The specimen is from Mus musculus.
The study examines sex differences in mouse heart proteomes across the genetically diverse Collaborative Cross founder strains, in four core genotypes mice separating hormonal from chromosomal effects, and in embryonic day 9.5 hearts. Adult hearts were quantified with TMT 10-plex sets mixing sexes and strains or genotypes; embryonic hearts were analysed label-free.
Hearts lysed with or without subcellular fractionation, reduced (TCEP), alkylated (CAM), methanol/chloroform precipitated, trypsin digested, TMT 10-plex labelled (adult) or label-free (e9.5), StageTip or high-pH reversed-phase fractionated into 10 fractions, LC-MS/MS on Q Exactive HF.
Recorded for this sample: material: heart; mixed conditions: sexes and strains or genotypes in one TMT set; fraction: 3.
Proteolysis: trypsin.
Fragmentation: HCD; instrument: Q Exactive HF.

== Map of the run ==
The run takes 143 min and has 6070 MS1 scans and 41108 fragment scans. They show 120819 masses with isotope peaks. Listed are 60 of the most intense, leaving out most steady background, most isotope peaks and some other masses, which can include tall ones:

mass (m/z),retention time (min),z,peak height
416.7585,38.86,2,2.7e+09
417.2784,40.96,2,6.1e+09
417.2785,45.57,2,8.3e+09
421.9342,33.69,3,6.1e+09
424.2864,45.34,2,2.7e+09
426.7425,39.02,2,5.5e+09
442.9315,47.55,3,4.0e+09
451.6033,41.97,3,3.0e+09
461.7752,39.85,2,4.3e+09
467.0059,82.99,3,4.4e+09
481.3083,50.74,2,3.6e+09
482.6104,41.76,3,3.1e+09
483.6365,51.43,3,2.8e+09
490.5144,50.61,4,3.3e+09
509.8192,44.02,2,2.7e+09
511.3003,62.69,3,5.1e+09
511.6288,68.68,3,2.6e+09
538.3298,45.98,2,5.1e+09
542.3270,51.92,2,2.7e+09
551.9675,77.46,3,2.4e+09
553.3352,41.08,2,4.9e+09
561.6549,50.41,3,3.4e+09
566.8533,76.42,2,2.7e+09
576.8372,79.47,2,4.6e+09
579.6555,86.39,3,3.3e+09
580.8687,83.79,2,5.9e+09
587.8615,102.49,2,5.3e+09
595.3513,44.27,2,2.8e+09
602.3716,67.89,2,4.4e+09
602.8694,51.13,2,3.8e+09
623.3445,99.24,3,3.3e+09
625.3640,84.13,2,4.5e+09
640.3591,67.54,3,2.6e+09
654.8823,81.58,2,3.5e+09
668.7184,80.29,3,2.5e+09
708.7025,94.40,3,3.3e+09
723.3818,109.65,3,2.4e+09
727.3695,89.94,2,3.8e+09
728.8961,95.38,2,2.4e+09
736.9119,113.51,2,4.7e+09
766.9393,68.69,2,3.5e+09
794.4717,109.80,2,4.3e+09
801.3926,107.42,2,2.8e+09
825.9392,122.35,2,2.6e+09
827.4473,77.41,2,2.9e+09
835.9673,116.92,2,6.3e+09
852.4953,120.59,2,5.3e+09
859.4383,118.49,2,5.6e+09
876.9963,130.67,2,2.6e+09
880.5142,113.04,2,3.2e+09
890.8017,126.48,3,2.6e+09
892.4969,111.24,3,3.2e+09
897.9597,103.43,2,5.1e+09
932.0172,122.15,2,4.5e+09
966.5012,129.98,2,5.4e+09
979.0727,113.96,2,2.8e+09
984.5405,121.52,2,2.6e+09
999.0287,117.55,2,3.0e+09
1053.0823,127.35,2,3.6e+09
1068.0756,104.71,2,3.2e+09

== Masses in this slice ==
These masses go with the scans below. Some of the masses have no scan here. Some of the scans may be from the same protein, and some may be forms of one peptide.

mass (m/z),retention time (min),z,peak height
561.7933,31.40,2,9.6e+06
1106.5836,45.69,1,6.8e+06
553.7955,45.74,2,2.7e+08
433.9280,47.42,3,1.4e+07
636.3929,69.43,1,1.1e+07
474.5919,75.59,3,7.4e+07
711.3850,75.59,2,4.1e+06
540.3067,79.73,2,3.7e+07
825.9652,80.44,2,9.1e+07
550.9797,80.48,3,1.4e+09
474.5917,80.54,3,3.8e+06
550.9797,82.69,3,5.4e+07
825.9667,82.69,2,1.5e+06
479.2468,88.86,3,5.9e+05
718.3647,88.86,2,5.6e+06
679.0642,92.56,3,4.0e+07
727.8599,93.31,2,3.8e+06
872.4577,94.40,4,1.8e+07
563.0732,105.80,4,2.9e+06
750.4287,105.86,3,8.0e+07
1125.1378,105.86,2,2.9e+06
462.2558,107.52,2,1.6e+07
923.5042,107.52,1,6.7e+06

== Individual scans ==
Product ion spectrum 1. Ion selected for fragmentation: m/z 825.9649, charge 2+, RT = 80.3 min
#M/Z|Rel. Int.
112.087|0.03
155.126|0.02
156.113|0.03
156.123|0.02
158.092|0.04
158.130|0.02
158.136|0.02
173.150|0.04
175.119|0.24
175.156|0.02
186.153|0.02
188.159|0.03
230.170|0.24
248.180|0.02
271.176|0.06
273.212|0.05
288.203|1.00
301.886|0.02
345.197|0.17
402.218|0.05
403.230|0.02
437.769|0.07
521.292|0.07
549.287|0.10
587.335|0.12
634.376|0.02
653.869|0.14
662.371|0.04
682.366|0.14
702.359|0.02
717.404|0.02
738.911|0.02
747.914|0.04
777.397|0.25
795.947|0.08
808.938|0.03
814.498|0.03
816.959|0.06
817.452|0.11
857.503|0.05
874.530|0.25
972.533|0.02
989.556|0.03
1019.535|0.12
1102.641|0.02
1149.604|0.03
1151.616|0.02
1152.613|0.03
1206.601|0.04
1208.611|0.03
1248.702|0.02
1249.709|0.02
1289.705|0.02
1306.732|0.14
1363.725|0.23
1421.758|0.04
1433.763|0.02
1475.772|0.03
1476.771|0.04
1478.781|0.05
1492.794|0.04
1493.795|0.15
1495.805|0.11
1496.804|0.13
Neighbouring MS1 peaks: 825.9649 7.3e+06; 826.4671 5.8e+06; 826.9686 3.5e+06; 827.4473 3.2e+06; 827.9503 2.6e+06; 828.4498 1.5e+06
Candidates, best first:
  [TMT6plex]-DGFIDK[TMT6plex]NDLR	99%
Peak annotations: 175.119 = y1 +R, 288.203 = y2 +L, 403.230 = y3 +D, 874.530 = y5 +K[TMT6plex]N, 437.769 = y5++, 989.556 = y6 +D, 1102.641 = y7 +I, 1249.709 = y8 +F, 1306.732 = y9 +G, 653.869 = y9++, 345.197 = b1 +[TMT6plex]-D, 402.218 = b2 +G, 549.287 = b3 +F, 662.371 = b4 +I, 777.397 = b5 +D, 1248.702 = b7 +K[TMT6plex]N, 1363.725 = b8 +D, 682.366 = b8++, 738.911 = b9++ +L, 158.092 = y1-NH3, 271.176 = y2-NH3, 857.503 = y5-NH3, 972.533 = y6-NH3, 1289.705 = y9-NH3, 521.292 = a3, 634.376 = a4, 816.959 = parent-H2O++, 817.452 = parent-NH3++, 587.335 = int DK[TMT6plex]N, 702.359 = int DK[TMT6plex]ND, 112.087 = immonium R-NH3, 230.170 = cleaved tag

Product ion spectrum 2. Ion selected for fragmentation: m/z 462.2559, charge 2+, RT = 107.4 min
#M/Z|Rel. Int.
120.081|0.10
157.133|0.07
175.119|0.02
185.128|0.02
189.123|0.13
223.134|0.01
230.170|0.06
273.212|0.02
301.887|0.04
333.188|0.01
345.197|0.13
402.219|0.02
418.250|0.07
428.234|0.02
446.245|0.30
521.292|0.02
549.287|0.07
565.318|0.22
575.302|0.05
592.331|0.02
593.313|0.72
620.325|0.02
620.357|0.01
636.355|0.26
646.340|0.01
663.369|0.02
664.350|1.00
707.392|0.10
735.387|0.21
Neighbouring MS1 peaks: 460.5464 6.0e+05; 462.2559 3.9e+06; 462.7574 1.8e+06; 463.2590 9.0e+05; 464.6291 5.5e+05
Candidates, best first:
  [TMT6plex]-DTFAALG	95%
Peak annotations: 189.123 = y2 +LG, 345.197 = b1 +[TMT6plex]-D, 446.245 = b2 +T, 593.313 = b3 +F, 664.350 = b4 +A, 735.387 = b5 +A, 428.234 = b2-H2O, 575.302 = b3-H2O, 646.340 = b4-H2O, 418.250 = a2, 565.318 = a3, 636.355 = a4, 707.392 = a5, 157.133 = int AL-CO, 185.128 = int AL, 120.081 = immonium F, 230.170 = cleaved tag

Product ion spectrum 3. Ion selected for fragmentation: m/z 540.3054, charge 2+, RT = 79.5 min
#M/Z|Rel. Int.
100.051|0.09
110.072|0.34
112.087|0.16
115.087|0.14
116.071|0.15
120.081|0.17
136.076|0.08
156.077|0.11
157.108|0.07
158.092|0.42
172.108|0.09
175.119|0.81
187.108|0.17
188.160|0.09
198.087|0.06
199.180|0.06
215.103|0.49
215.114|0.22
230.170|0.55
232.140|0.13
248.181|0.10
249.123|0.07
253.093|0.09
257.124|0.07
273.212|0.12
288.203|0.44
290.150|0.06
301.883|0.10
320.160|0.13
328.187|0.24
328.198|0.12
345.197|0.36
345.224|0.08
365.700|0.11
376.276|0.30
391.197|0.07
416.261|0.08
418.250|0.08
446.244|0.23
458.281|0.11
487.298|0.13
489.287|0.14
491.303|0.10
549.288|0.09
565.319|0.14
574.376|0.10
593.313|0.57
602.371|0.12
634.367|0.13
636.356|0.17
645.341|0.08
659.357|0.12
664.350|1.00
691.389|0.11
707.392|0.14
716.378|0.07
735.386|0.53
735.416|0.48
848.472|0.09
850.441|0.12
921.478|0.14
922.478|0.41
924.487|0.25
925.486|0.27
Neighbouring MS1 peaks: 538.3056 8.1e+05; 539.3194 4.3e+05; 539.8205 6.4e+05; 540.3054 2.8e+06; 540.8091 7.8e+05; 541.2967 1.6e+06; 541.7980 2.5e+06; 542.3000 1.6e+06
Relative to scan 2, this peptide measures about 156.10 Da heavier. Recurring here: that scan's b1, b2, b3, b4 and b5. Moved by the same mass: that scan's y2 to 345.224 (y3 here).
Candidates, best first:
  [TMT6plex]-DTFAALGR	99%
Peak annotations: 175.119 = y1 +R, 232.140 = y2 +G, 345.224 = y3 +L, 416.261 = y4 +A, 487.298 = y5 +A, 634.367 = y6 +F, 735.416 = y7 +T, 345.197 = b1 +[TMT6plex]-D, 446.244 = b2 +T, 593.313 = b3 +F, 664.350 = b4 +A, 735.386 = b5 +A, 848.472 = b6 +L, 157.108 = y1-H2O, 158.092 = y1-NH3, 215.114 = y2-NH3, 328.198 = y3-NH3, 418.250 = a2, 565.319 = a3, 636.356 = a4, 707.392 = a5, 249.123 = int TF, 290.150 = int FAA, 320.160 = int TFA, 391.197 = int TFAA, 112.087 = immonium R-NH3, 120.081 = immonium F, 230.170 = cleaved tag

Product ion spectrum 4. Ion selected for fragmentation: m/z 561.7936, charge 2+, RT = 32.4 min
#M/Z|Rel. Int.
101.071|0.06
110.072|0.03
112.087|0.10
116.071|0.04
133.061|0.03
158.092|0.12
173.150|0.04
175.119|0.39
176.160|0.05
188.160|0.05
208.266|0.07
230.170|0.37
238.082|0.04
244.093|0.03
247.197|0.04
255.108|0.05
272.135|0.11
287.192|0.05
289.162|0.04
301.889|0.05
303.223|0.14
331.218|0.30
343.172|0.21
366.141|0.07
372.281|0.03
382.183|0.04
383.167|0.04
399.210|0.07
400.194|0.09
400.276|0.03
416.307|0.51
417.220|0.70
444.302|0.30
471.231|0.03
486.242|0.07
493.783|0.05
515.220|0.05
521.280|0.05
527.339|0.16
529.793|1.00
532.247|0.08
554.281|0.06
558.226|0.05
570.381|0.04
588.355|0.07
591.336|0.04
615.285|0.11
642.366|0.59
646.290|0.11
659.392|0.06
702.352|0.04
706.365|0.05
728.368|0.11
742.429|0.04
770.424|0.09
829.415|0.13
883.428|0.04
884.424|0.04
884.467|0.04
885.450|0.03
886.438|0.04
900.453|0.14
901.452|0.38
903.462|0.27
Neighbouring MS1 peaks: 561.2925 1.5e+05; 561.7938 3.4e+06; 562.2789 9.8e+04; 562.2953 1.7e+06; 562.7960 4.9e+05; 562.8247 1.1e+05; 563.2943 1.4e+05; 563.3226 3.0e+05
Candidates, best first:
  [TMT6plex]-TIM[Oxidation]DQNR	99%
Peak annotations: 175.119 = y1 +R, 289.162 = y2 +N, 417.220 = y3 +Q, 532.247 = y4 +D, 331.218 = b1 +[TMT6plex]-T, 444.302 = b2 +I, 591.336 = b3 +M[Oxidation], 706.365 = b4 +D, 158.092 = y1-NH3, 272.135 = y2-NH3, 399.210 = y3-H2O, 400.194 = y3-NH3, 515.220 = y4-NH3, 615.285 = y5-CH4SO, 728.368 = y6-CH4SO, 527.339 = b3-CH4SO, 642.366 = b4-CH4SO, 770.424 = b5-CH4SO, 884.467 = b6-CH4SO, 303.223 = a1, 416.307 = a2, 529.793 = parent-CH4SO++, 101.071 = immonium Q, 112.087 = immonium R-NH3, 230.170 = cleaved tag

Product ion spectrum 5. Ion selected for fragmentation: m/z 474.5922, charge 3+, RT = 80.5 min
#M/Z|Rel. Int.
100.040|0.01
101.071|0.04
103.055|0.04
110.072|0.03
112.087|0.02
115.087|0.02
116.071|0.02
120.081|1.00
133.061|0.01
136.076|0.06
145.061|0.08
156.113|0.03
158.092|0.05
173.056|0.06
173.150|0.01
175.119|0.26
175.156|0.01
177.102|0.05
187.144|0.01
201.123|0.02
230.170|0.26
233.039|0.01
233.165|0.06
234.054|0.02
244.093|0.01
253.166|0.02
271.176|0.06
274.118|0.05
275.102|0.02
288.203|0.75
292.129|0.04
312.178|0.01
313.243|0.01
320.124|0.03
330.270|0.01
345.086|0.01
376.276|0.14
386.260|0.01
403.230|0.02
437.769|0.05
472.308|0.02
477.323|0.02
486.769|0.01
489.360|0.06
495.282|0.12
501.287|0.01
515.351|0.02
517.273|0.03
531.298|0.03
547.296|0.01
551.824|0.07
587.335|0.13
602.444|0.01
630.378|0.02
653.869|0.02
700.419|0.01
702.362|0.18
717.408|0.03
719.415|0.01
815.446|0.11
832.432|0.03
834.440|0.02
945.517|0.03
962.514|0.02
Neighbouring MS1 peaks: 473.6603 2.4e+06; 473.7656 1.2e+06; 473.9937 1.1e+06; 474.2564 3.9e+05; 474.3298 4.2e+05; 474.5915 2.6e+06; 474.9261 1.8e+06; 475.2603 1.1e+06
Relative to scan 1, the neutral mass is about 229.16 Da lighter. Recurring here: scan 1's y1, y2, y3, y5++ and y9++. Moved by the same mass: that scan's b2 to 173.056, b3 to 320.124.
Candidates, best first:
  DGFIDK[TMT6plex]NDLR	99%
Peak annotations: 175.119 = y1 +R, 288.203 = y2 +L, 403.230 = y3 +D, 517.273 = y4 +N, 437.769 = y5++ +K[TMT6plex], 495.282 = y6++ +D, 551.824 = y7++ +I, 653.869 = y9++ +GF, 173.056 = b2 +DG, 320.124 = b3 +F, 158.092 = y1-NH3, 271.176 = y2-NH3, 486.769 = y6-NH3++, 145.061 = a2, 292.129 = a3, 472.308 = int K[TMT6plex]N, 587.335 = int DK[TMT6plex]N, 700.419 = int IDK[TMT6plex]N, 702.362 = int DK[TMT6plex]ND, 112.087 = immonium R-NH3, 120.081 = immonium F, 230.170 = cleaved tag

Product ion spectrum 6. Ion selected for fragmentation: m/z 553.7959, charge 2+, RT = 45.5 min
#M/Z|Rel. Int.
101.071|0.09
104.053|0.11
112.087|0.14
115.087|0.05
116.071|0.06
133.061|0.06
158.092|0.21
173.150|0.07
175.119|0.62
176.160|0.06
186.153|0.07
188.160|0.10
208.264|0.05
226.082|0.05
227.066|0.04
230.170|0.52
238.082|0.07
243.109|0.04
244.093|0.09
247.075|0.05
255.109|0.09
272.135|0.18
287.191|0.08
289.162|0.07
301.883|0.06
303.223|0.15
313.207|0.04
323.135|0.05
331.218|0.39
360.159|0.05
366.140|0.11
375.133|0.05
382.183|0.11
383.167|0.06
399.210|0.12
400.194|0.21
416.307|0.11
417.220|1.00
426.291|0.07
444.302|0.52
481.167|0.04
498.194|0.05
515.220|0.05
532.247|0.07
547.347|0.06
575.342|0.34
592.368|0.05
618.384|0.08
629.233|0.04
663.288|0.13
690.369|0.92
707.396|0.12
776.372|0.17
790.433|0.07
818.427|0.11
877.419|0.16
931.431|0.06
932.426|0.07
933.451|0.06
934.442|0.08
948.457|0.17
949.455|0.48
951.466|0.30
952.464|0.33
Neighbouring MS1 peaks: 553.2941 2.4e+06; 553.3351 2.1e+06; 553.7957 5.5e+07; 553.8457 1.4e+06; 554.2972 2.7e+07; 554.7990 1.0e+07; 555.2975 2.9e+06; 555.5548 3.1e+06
Compared with scan 4, this peptide measures about 16.00 Da lighter. Shared peaks include that scan's b1, b2, y1, y2, y3 and y4. Moved by the same mass: scan 4's b3 to 575.342, b4 to 690.369.
Candidates, best first:
  [TMT6plex]-TIMDQNR	99%
Peak annotations: 175.119 = y1 +R, 289.162 = y2 +N, 417.220 = y3 +Q, 532.247 = y4 +D, 663.288 = y5 +M, 776.372 = y6 +I, 331.218 = b1 +[TMT6plex]-T, 444.302 = b2 +I, 575.342 = b3 +M, 690.369 = b4 +D, 818.427 = b5 +Q, 158.092 = y1-NH3, 272.135 = y2-NH3, 399.210 = y3-H2O, 400.194 = y3-NH3, 515.220 = y4-NH3, 426.291 = b2-H2O, 303.223 = a1, 416.307 = a2, 547.347 = a3, 790.433 = a5, 243.109 = int QN, 244.093 = int DQ, 247.075 = int MD, 360.159 = int IMD, 375.133 = int MDQ, 101.071 = immonium Q, 104.053 = immonium M, 112.087 = immonium R-NH3, 230.170 = cleaved tag

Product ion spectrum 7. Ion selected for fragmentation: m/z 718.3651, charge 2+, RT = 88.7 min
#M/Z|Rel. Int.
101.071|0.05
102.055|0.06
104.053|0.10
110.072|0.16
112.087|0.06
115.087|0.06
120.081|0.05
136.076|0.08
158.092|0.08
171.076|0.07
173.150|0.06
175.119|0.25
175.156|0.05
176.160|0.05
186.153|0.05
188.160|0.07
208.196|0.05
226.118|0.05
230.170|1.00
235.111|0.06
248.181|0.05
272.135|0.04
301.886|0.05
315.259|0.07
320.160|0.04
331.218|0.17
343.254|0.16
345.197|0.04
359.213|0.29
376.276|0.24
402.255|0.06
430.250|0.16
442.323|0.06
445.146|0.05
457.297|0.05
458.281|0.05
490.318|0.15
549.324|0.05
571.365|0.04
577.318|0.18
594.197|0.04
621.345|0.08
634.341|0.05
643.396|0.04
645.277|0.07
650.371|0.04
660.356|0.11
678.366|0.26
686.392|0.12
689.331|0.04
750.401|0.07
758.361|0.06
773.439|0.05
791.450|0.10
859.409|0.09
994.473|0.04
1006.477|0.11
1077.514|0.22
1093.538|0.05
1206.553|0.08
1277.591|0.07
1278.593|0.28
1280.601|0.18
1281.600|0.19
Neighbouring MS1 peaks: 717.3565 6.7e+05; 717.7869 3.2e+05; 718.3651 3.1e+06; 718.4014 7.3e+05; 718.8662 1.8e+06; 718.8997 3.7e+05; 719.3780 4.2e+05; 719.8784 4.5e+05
Candidates, best first:
  [TMT6plex]-EAFTIMD[Dehydrated]QNR	85%
Peak annotations: 175.119 = y1 +R, 645.277 = y5, 758.361 = y6 +I, 859.409 = y7 +T, 1006.477 = y8 +F, 1077.514 = y9 +A, 359.213 = b1 +[TMT6plex]-E, 430.250 = b2 +A, 577.318 = b3 +F, 678.366 = b4 +T, 791.450 = b5 +I, 158.092 = y1-NH3, 272.135 = y2-NH3, 660.356 = b4-H2O, 773.439 = b5-H2O, 331.218 = a1, 402.255 = a2, 549.324 = a3, 650.371 = a4, 320.160 = int AFT, 101.071 = immonium Q, 102.055 = immonium E, 104.053 = immonium M, 112.087 = immonium R-NH3, 120.081 = immonium F, 230.170 = cleaved tag

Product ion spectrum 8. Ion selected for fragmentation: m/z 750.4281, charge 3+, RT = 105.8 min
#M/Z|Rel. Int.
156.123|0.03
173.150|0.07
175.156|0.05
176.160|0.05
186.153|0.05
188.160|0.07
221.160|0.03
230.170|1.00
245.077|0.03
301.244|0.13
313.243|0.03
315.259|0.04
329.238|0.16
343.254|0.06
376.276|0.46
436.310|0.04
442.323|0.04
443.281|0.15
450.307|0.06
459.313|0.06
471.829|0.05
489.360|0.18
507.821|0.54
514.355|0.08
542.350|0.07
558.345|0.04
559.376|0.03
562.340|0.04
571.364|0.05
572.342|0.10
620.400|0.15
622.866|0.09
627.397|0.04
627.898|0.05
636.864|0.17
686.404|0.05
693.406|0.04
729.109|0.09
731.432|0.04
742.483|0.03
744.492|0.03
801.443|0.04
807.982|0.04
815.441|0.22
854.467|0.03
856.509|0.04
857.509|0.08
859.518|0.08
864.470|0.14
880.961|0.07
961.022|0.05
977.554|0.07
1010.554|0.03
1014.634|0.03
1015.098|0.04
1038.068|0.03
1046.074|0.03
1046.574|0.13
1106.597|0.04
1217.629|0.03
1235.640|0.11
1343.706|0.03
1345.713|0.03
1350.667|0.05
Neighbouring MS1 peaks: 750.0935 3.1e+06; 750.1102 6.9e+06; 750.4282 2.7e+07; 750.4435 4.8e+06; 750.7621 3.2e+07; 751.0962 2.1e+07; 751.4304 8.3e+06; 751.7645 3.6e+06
Candidates, best first:
  [TMT6plex]-VNVK[TMT6plex]N[Deamidated]EEIDEMIK[TMT6plex]	99%
Peak annotations: 376.276 = y1 +K[TMT6plex], 489.360 = y2 +I, 620.400 = y3 +M, 864.470 = y5 +DE, 977.554 = y6 +I, 1106.597 = y7 +E, 1235.640 = y8 +E, 1350.667 = y9 +N[Deamidated], 854.467 = y10++ +K[TMT6plex], 961.022 = y12++ +NV, 329.238 = b1 +[TMT6plex]-V, 443.281 = b2 +N, 542.350 = b3 +V, 450.307 = b4++ +K[TMT6plex], 1014.634 = b5 +N[Deamidated], 507.821 = b5++, 572.342 = b6++ +E, 636.864 = b7++ +E, 693.406 = b8++ +I, 815.441 = b10++ +DE, 880.961 = b11++ +M, 731.432 = y4-H2O, 1217.629 = y8-H2O, 301.244 = a1, 514.355 = a3, 245.077 = int N[Deamidated]E, 686.404 = int NVK[TMT6plex]N[Deamidated], 230.170 = cleaved tag

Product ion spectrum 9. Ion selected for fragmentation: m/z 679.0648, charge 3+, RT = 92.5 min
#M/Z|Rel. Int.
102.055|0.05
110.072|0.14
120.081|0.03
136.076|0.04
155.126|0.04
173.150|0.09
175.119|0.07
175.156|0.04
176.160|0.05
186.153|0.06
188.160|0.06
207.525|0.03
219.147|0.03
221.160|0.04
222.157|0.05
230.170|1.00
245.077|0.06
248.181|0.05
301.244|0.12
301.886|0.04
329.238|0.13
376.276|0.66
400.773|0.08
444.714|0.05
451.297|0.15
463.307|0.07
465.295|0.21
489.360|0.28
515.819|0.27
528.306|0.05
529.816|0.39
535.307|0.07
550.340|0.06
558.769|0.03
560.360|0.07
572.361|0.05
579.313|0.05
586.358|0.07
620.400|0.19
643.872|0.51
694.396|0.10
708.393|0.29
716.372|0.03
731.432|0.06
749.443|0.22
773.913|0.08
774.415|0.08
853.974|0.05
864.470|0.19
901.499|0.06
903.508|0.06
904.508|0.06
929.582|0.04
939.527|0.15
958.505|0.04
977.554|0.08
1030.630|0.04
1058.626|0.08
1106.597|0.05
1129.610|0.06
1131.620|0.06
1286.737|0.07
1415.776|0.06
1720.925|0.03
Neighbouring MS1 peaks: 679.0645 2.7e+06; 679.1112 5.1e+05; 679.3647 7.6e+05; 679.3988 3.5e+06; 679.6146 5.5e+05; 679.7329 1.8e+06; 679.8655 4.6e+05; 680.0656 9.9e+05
Against scan 8, the neutral mass is about 214.09 Da lighter. The peaks in common include that scan's b1, y1, y2, y3, y5, y6 and y7. Moved by the same mass, divided by the ion's charge: scan 8's b5++ to 400.773 (b3++ here), b6++ to 465.295 (b4++ here), b7++ to 529.816 (b5++ here), b8++ to 586.358 (b6++ here), b10++ to 708.393 (b8++ here).
Candidates, best first:
  [TMT6plex]-VK[TMT6plex]NEEIDEMIK[TMT6plex]	99%
Peak annotations: 376.276 = y1 +K[TMT6plex], 489.360 = y2 +I, 620.400 = y3 +M, 749.443 = y4 +E, 864.470 = y5 +D, 977.554 = y6 +I, 1106.597 = y7 +E, 853.974 = y10++ +K[TMT6plex]NE, 329.238 = b1 +[TMT6plex]-V, 400.773 = b3++ +K[TMT6plex]N, 929.582 = b4 +E, 465.295 = b4++, 1058.626 = b5 +E, 529.816 = b5++, 586.358 = b6++ +I, 1286.737 = b7 +D, 643.872 = b7++, 1415.776 = b8 +E, 708.393 = b8++, 773.913 = b9++ +M, 731.432 = y4-H2O, 301.244 = a1, 1030.630 = a5, 245.077 = int DE, 102.055 = immonium E, 230.170 = cleaved tag, 774.415 = b9++ M+1

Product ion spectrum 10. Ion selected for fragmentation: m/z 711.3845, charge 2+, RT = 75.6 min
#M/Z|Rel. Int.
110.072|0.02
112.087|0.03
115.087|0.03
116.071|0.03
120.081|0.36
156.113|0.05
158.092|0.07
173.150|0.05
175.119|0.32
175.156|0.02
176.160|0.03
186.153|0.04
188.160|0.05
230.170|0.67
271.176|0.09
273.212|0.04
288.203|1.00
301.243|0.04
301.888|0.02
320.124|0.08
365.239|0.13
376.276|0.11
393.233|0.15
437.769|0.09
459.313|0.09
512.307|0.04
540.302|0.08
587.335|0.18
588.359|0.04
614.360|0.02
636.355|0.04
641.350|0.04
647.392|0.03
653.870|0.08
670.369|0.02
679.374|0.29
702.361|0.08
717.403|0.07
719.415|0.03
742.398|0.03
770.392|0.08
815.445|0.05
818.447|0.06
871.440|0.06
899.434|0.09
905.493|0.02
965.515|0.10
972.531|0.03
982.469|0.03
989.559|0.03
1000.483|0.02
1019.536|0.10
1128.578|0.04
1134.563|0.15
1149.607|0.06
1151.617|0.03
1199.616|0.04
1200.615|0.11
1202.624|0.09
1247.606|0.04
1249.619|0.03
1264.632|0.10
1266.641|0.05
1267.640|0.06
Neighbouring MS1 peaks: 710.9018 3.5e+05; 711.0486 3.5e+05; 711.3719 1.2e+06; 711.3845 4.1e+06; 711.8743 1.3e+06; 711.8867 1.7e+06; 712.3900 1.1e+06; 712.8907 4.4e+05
Same neutral mass as scan 5, at another charge, but 5 min earlier. Shared peaks include scan 5's b3, y1, y2, y5++ and y9++.
Candidates, best first:
  DGFIDK[TMT6plex]NDLR	99%
Peak annotations: 175.119 = y1 +R, 288.203 = y2 +L, 437.769 = y5++ +K[TMT6plex]ND, 989.559 = y6 +D, 653.870 = y9++ +GFI, 320.124 = b3 +DGF, 905.493 = b6 +IDK[TMT6plex], 1019.536 = b7 +N, 1134.563 = b8 +D, 158.092 = y1-NH3, 271.176 = y2-NH3, 972.531 = y6-NH3, 587.335 = int DK[TMT6plex]N, 702.361 = int DK[TMT6plex]ND, 112.087 = immonium R-NH3, 120.081 = immonium F, 230.170 = cleaved tag

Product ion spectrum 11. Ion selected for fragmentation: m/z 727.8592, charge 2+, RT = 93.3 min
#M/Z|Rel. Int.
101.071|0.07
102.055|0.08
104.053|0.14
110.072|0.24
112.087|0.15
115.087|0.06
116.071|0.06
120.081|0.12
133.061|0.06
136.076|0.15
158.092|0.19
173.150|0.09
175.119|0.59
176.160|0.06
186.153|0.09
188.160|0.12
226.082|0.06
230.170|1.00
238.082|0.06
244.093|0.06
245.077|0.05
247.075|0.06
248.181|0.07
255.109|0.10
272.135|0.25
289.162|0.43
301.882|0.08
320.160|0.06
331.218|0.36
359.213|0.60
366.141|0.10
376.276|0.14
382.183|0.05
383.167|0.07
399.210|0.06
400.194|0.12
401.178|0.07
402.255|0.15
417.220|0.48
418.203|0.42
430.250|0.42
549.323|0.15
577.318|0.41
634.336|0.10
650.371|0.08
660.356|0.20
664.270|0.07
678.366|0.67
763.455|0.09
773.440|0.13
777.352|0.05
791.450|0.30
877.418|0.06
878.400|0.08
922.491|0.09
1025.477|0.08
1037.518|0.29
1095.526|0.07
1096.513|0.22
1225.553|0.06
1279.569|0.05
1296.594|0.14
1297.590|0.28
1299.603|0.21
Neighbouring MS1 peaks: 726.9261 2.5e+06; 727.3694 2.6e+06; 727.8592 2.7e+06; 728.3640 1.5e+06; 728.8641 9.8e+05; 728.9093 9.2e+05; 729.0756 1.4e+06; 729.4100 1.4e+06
Relative to scan 7, the neutral mass is about 18.99 Da heavier. Shared peaks include that scan's b1, b2, b3, b4, b5 and y1. Shifted by that mass: scan 7's y5 to 664.270, y6 to 777.352, y7 to 878.400, y8 to 1025.477, y9 to 1096.513.
Candidates, best first:
  [TMT6plex]-EAFTIMDQ[Deamidated]NR	90%
  [TMT6plex]-EAFTIMDQN[Deamidated]R	5%
Peak annotations, taking the likeliest candidate: 175.119 = y1 +R, 289.162 = y2 +N, 418.203 = y3 +Q[Deamidated], 664.270 = y5 +MD, 777.352 = y6 +I, 878.400 = y7 +T, 1025.477 = y8 +F, 1096.513 = y9 +A, 359.213 = b1 +[TMT6plex]-E, 430.250 = b2 +A, 577.318 = b3 +F, 678.366 = b4 +T, 791.450 = b5 +I, 922.491 = b6 +M, 1037.518 = b7 +D, 158.092 = y1-NH3, 272.135 = y2-NH3, 400.194 = y3-H2O, 401.178 = y3-NH3, 660.356 = b4-H2O, 773.440 = b5-H2O, 331.218 = a1, 402.255 = a2, 549.323 = a3, 650.371 = a4, 763.455 = a5, 244.093 = int Q[Deamidated]N, 245.077 = int DQ[Deamidated], 247.075 = int MD, 320.160 = int AFT, 102.055 = immonium E, 104.053 = immonium M, 112.087 = immonium R-NH3, 120.081 = immonium F, 230.170 = cleaved tag

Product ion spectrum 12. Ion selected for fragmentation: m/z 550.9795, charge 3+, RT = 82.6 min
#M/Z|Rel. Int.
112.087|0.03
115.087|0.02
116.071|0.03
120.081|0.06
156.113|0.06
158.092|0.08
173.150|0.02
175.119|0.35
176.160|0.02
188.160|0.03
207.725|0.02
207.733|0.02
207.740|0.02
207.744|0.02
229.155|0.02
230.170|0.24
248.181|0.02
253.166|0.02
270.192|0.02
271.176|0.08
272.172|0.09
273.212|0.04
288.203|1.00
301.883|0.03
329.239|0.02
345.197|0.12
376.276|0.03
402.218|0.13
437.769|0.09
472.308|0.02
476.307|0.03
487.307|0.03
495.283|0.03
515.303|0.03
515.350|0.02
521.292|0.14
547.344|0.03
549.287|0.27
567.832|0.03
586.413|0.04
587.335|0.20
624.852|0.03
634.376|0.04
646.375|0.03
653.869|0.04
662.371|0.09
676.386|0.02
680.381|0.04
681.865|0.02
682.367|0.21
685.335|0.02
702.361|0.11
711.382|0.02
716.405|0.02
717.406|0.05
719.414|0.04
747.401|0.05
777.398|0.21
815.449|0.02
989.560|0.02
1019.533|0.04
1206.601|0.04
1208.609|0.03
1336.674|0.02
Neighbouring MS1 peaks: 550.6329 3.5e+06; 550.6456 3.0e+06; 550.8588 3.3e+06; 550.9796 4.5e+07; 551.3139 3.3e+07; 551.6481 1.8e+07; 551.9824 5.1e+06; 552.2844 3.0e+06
The same neutral mass as scan 1, at another charge, but 2 min later. Shared peaks include that scan's b4, b5, b8++, y1, y2, y5++, y6 and y9++.
Candidates, best first:
  [TMT6plex]-DGFIDK[TMT6plex]NDLR	99%
Peak annotations: 175.119 = y1 +R, 288.203 = y2 +L, 437.769 = y5++ +K[TMT6plex]ND, 989.560 = y6 +D, 495.283 = y6++, 653.869 = y9++ +GFI, 345.197 = b1 +[TMT6plex]-D, 402.218 = b2 +G, 549.287 = b3 +F, 662.371 = b4 +I, 777.398 = b5 +D, 567.832 = b6++ +K[TMT6plex], 624.852 = b7++ +N, 682.367 = b8++ +D, 158.092 = y1-NH3, 270.192 = y2-H2O, 271.176 = y2-NH3, 521.292 = a3, 634.376 = a4, 472.308 = int K[TMT6plex]N, 587.335 = int DK[TMT6plex]N, 702.361 = int DK[TMT6plex]ND, 112.087 = immonium R-NH3, 120.081 = immonium F, 230.170 = cleaved tag

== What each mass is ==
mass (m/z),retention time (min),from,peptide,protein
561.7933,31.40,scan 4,[TMT6plex]-TIM[Oxidation]DQNR,Myl2 (or a close relative)
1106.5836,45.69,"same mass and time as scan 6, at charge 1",[TMT6plex]-TIMDQNR,Myl2 (or a close relative)
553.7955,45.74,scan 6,[TMT6plex]-TIMDQNR,Myl2 (or a close relative)
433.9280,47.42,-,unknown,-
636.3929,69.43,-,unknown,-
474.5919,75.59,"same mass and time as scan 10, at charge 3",DGFIDK[TMT6plex]NDLR,Myl2
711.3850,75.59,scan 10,DGFIDK[TMT6plex]NDLR,Myl2
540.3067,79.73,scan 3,[TMT6plex]-DTFAALGR,Myl2 (or a close relative)
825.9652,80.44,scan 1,[TMT6plex]-DGFIDK[TMT6plex]NDLR,Myl2
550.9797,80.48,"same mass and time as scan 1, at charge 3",[TMT6plex]-DGFIDK[TMT6plex]NDLR,Myl2
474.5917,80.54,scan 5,DGFIDK[TMT6plex]NDLR,Myl2
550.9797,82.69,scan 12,[TMT6plex]-DGFIDK[TMT6plex]NDLR,Myl2
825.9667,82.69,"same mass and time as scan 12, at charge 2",[TMT6plex]-DGFIDK[TMT6plex]NDLR,Myl2
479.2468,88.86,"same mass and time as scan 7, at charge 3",[TMT6plex]-EAFTIMD[Dehydrated]QNR,Myl2 (or a close relative)
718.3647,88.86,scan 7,[TMT6plex]-EAFTIMD[Dehydrated]QNR,Myl2 (or a close relative)
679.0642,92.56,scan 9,[TMT6plex]-VK[TMT6plex]NEEIDEMIK[TMT6plex],Myl2
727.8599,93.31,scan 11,[TMT6plex]-EAFTIMDQ[Deamidated]NR (site uncertain),Myl2 (or a close relative)
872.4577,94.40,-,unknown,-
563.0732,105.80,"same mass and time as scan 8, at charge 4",[TMT6plex]-VNVK[TMT6plex]N[Deamidated]EEIDEMIK[TMT6plex],Myl2
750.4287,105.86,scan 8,[TMT6plex]-VNVK[TMT6plex]N[Deamidated]EEIDEMIK[TMT6plex],Myl2
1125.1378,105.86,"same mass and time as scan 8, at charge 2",[TMT6plex]-VNVK[TMT6plex]N[Deamidated]EEIDEMIK[TMT6plex],Myl2
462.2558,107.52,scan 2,[TMT6plex]-DTFAALG,Myl2 (or a close relative)
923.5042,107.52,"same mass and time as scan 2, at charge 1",[TMT6plex]-DTFAALG,Myl2 (or a close relative)

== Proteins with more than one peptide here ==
- Scans 1, 2, 3, 4, 5, 6, 7, 8, 9, 10, 11 and 12: 7 peptides of Myosin regulatory light chain 2, ventricular/cardiac muscle isoform (Myl2, P51667). These scans cover residues 31-71 of its 166 residues. 4 of the peptides could also come from a close relative.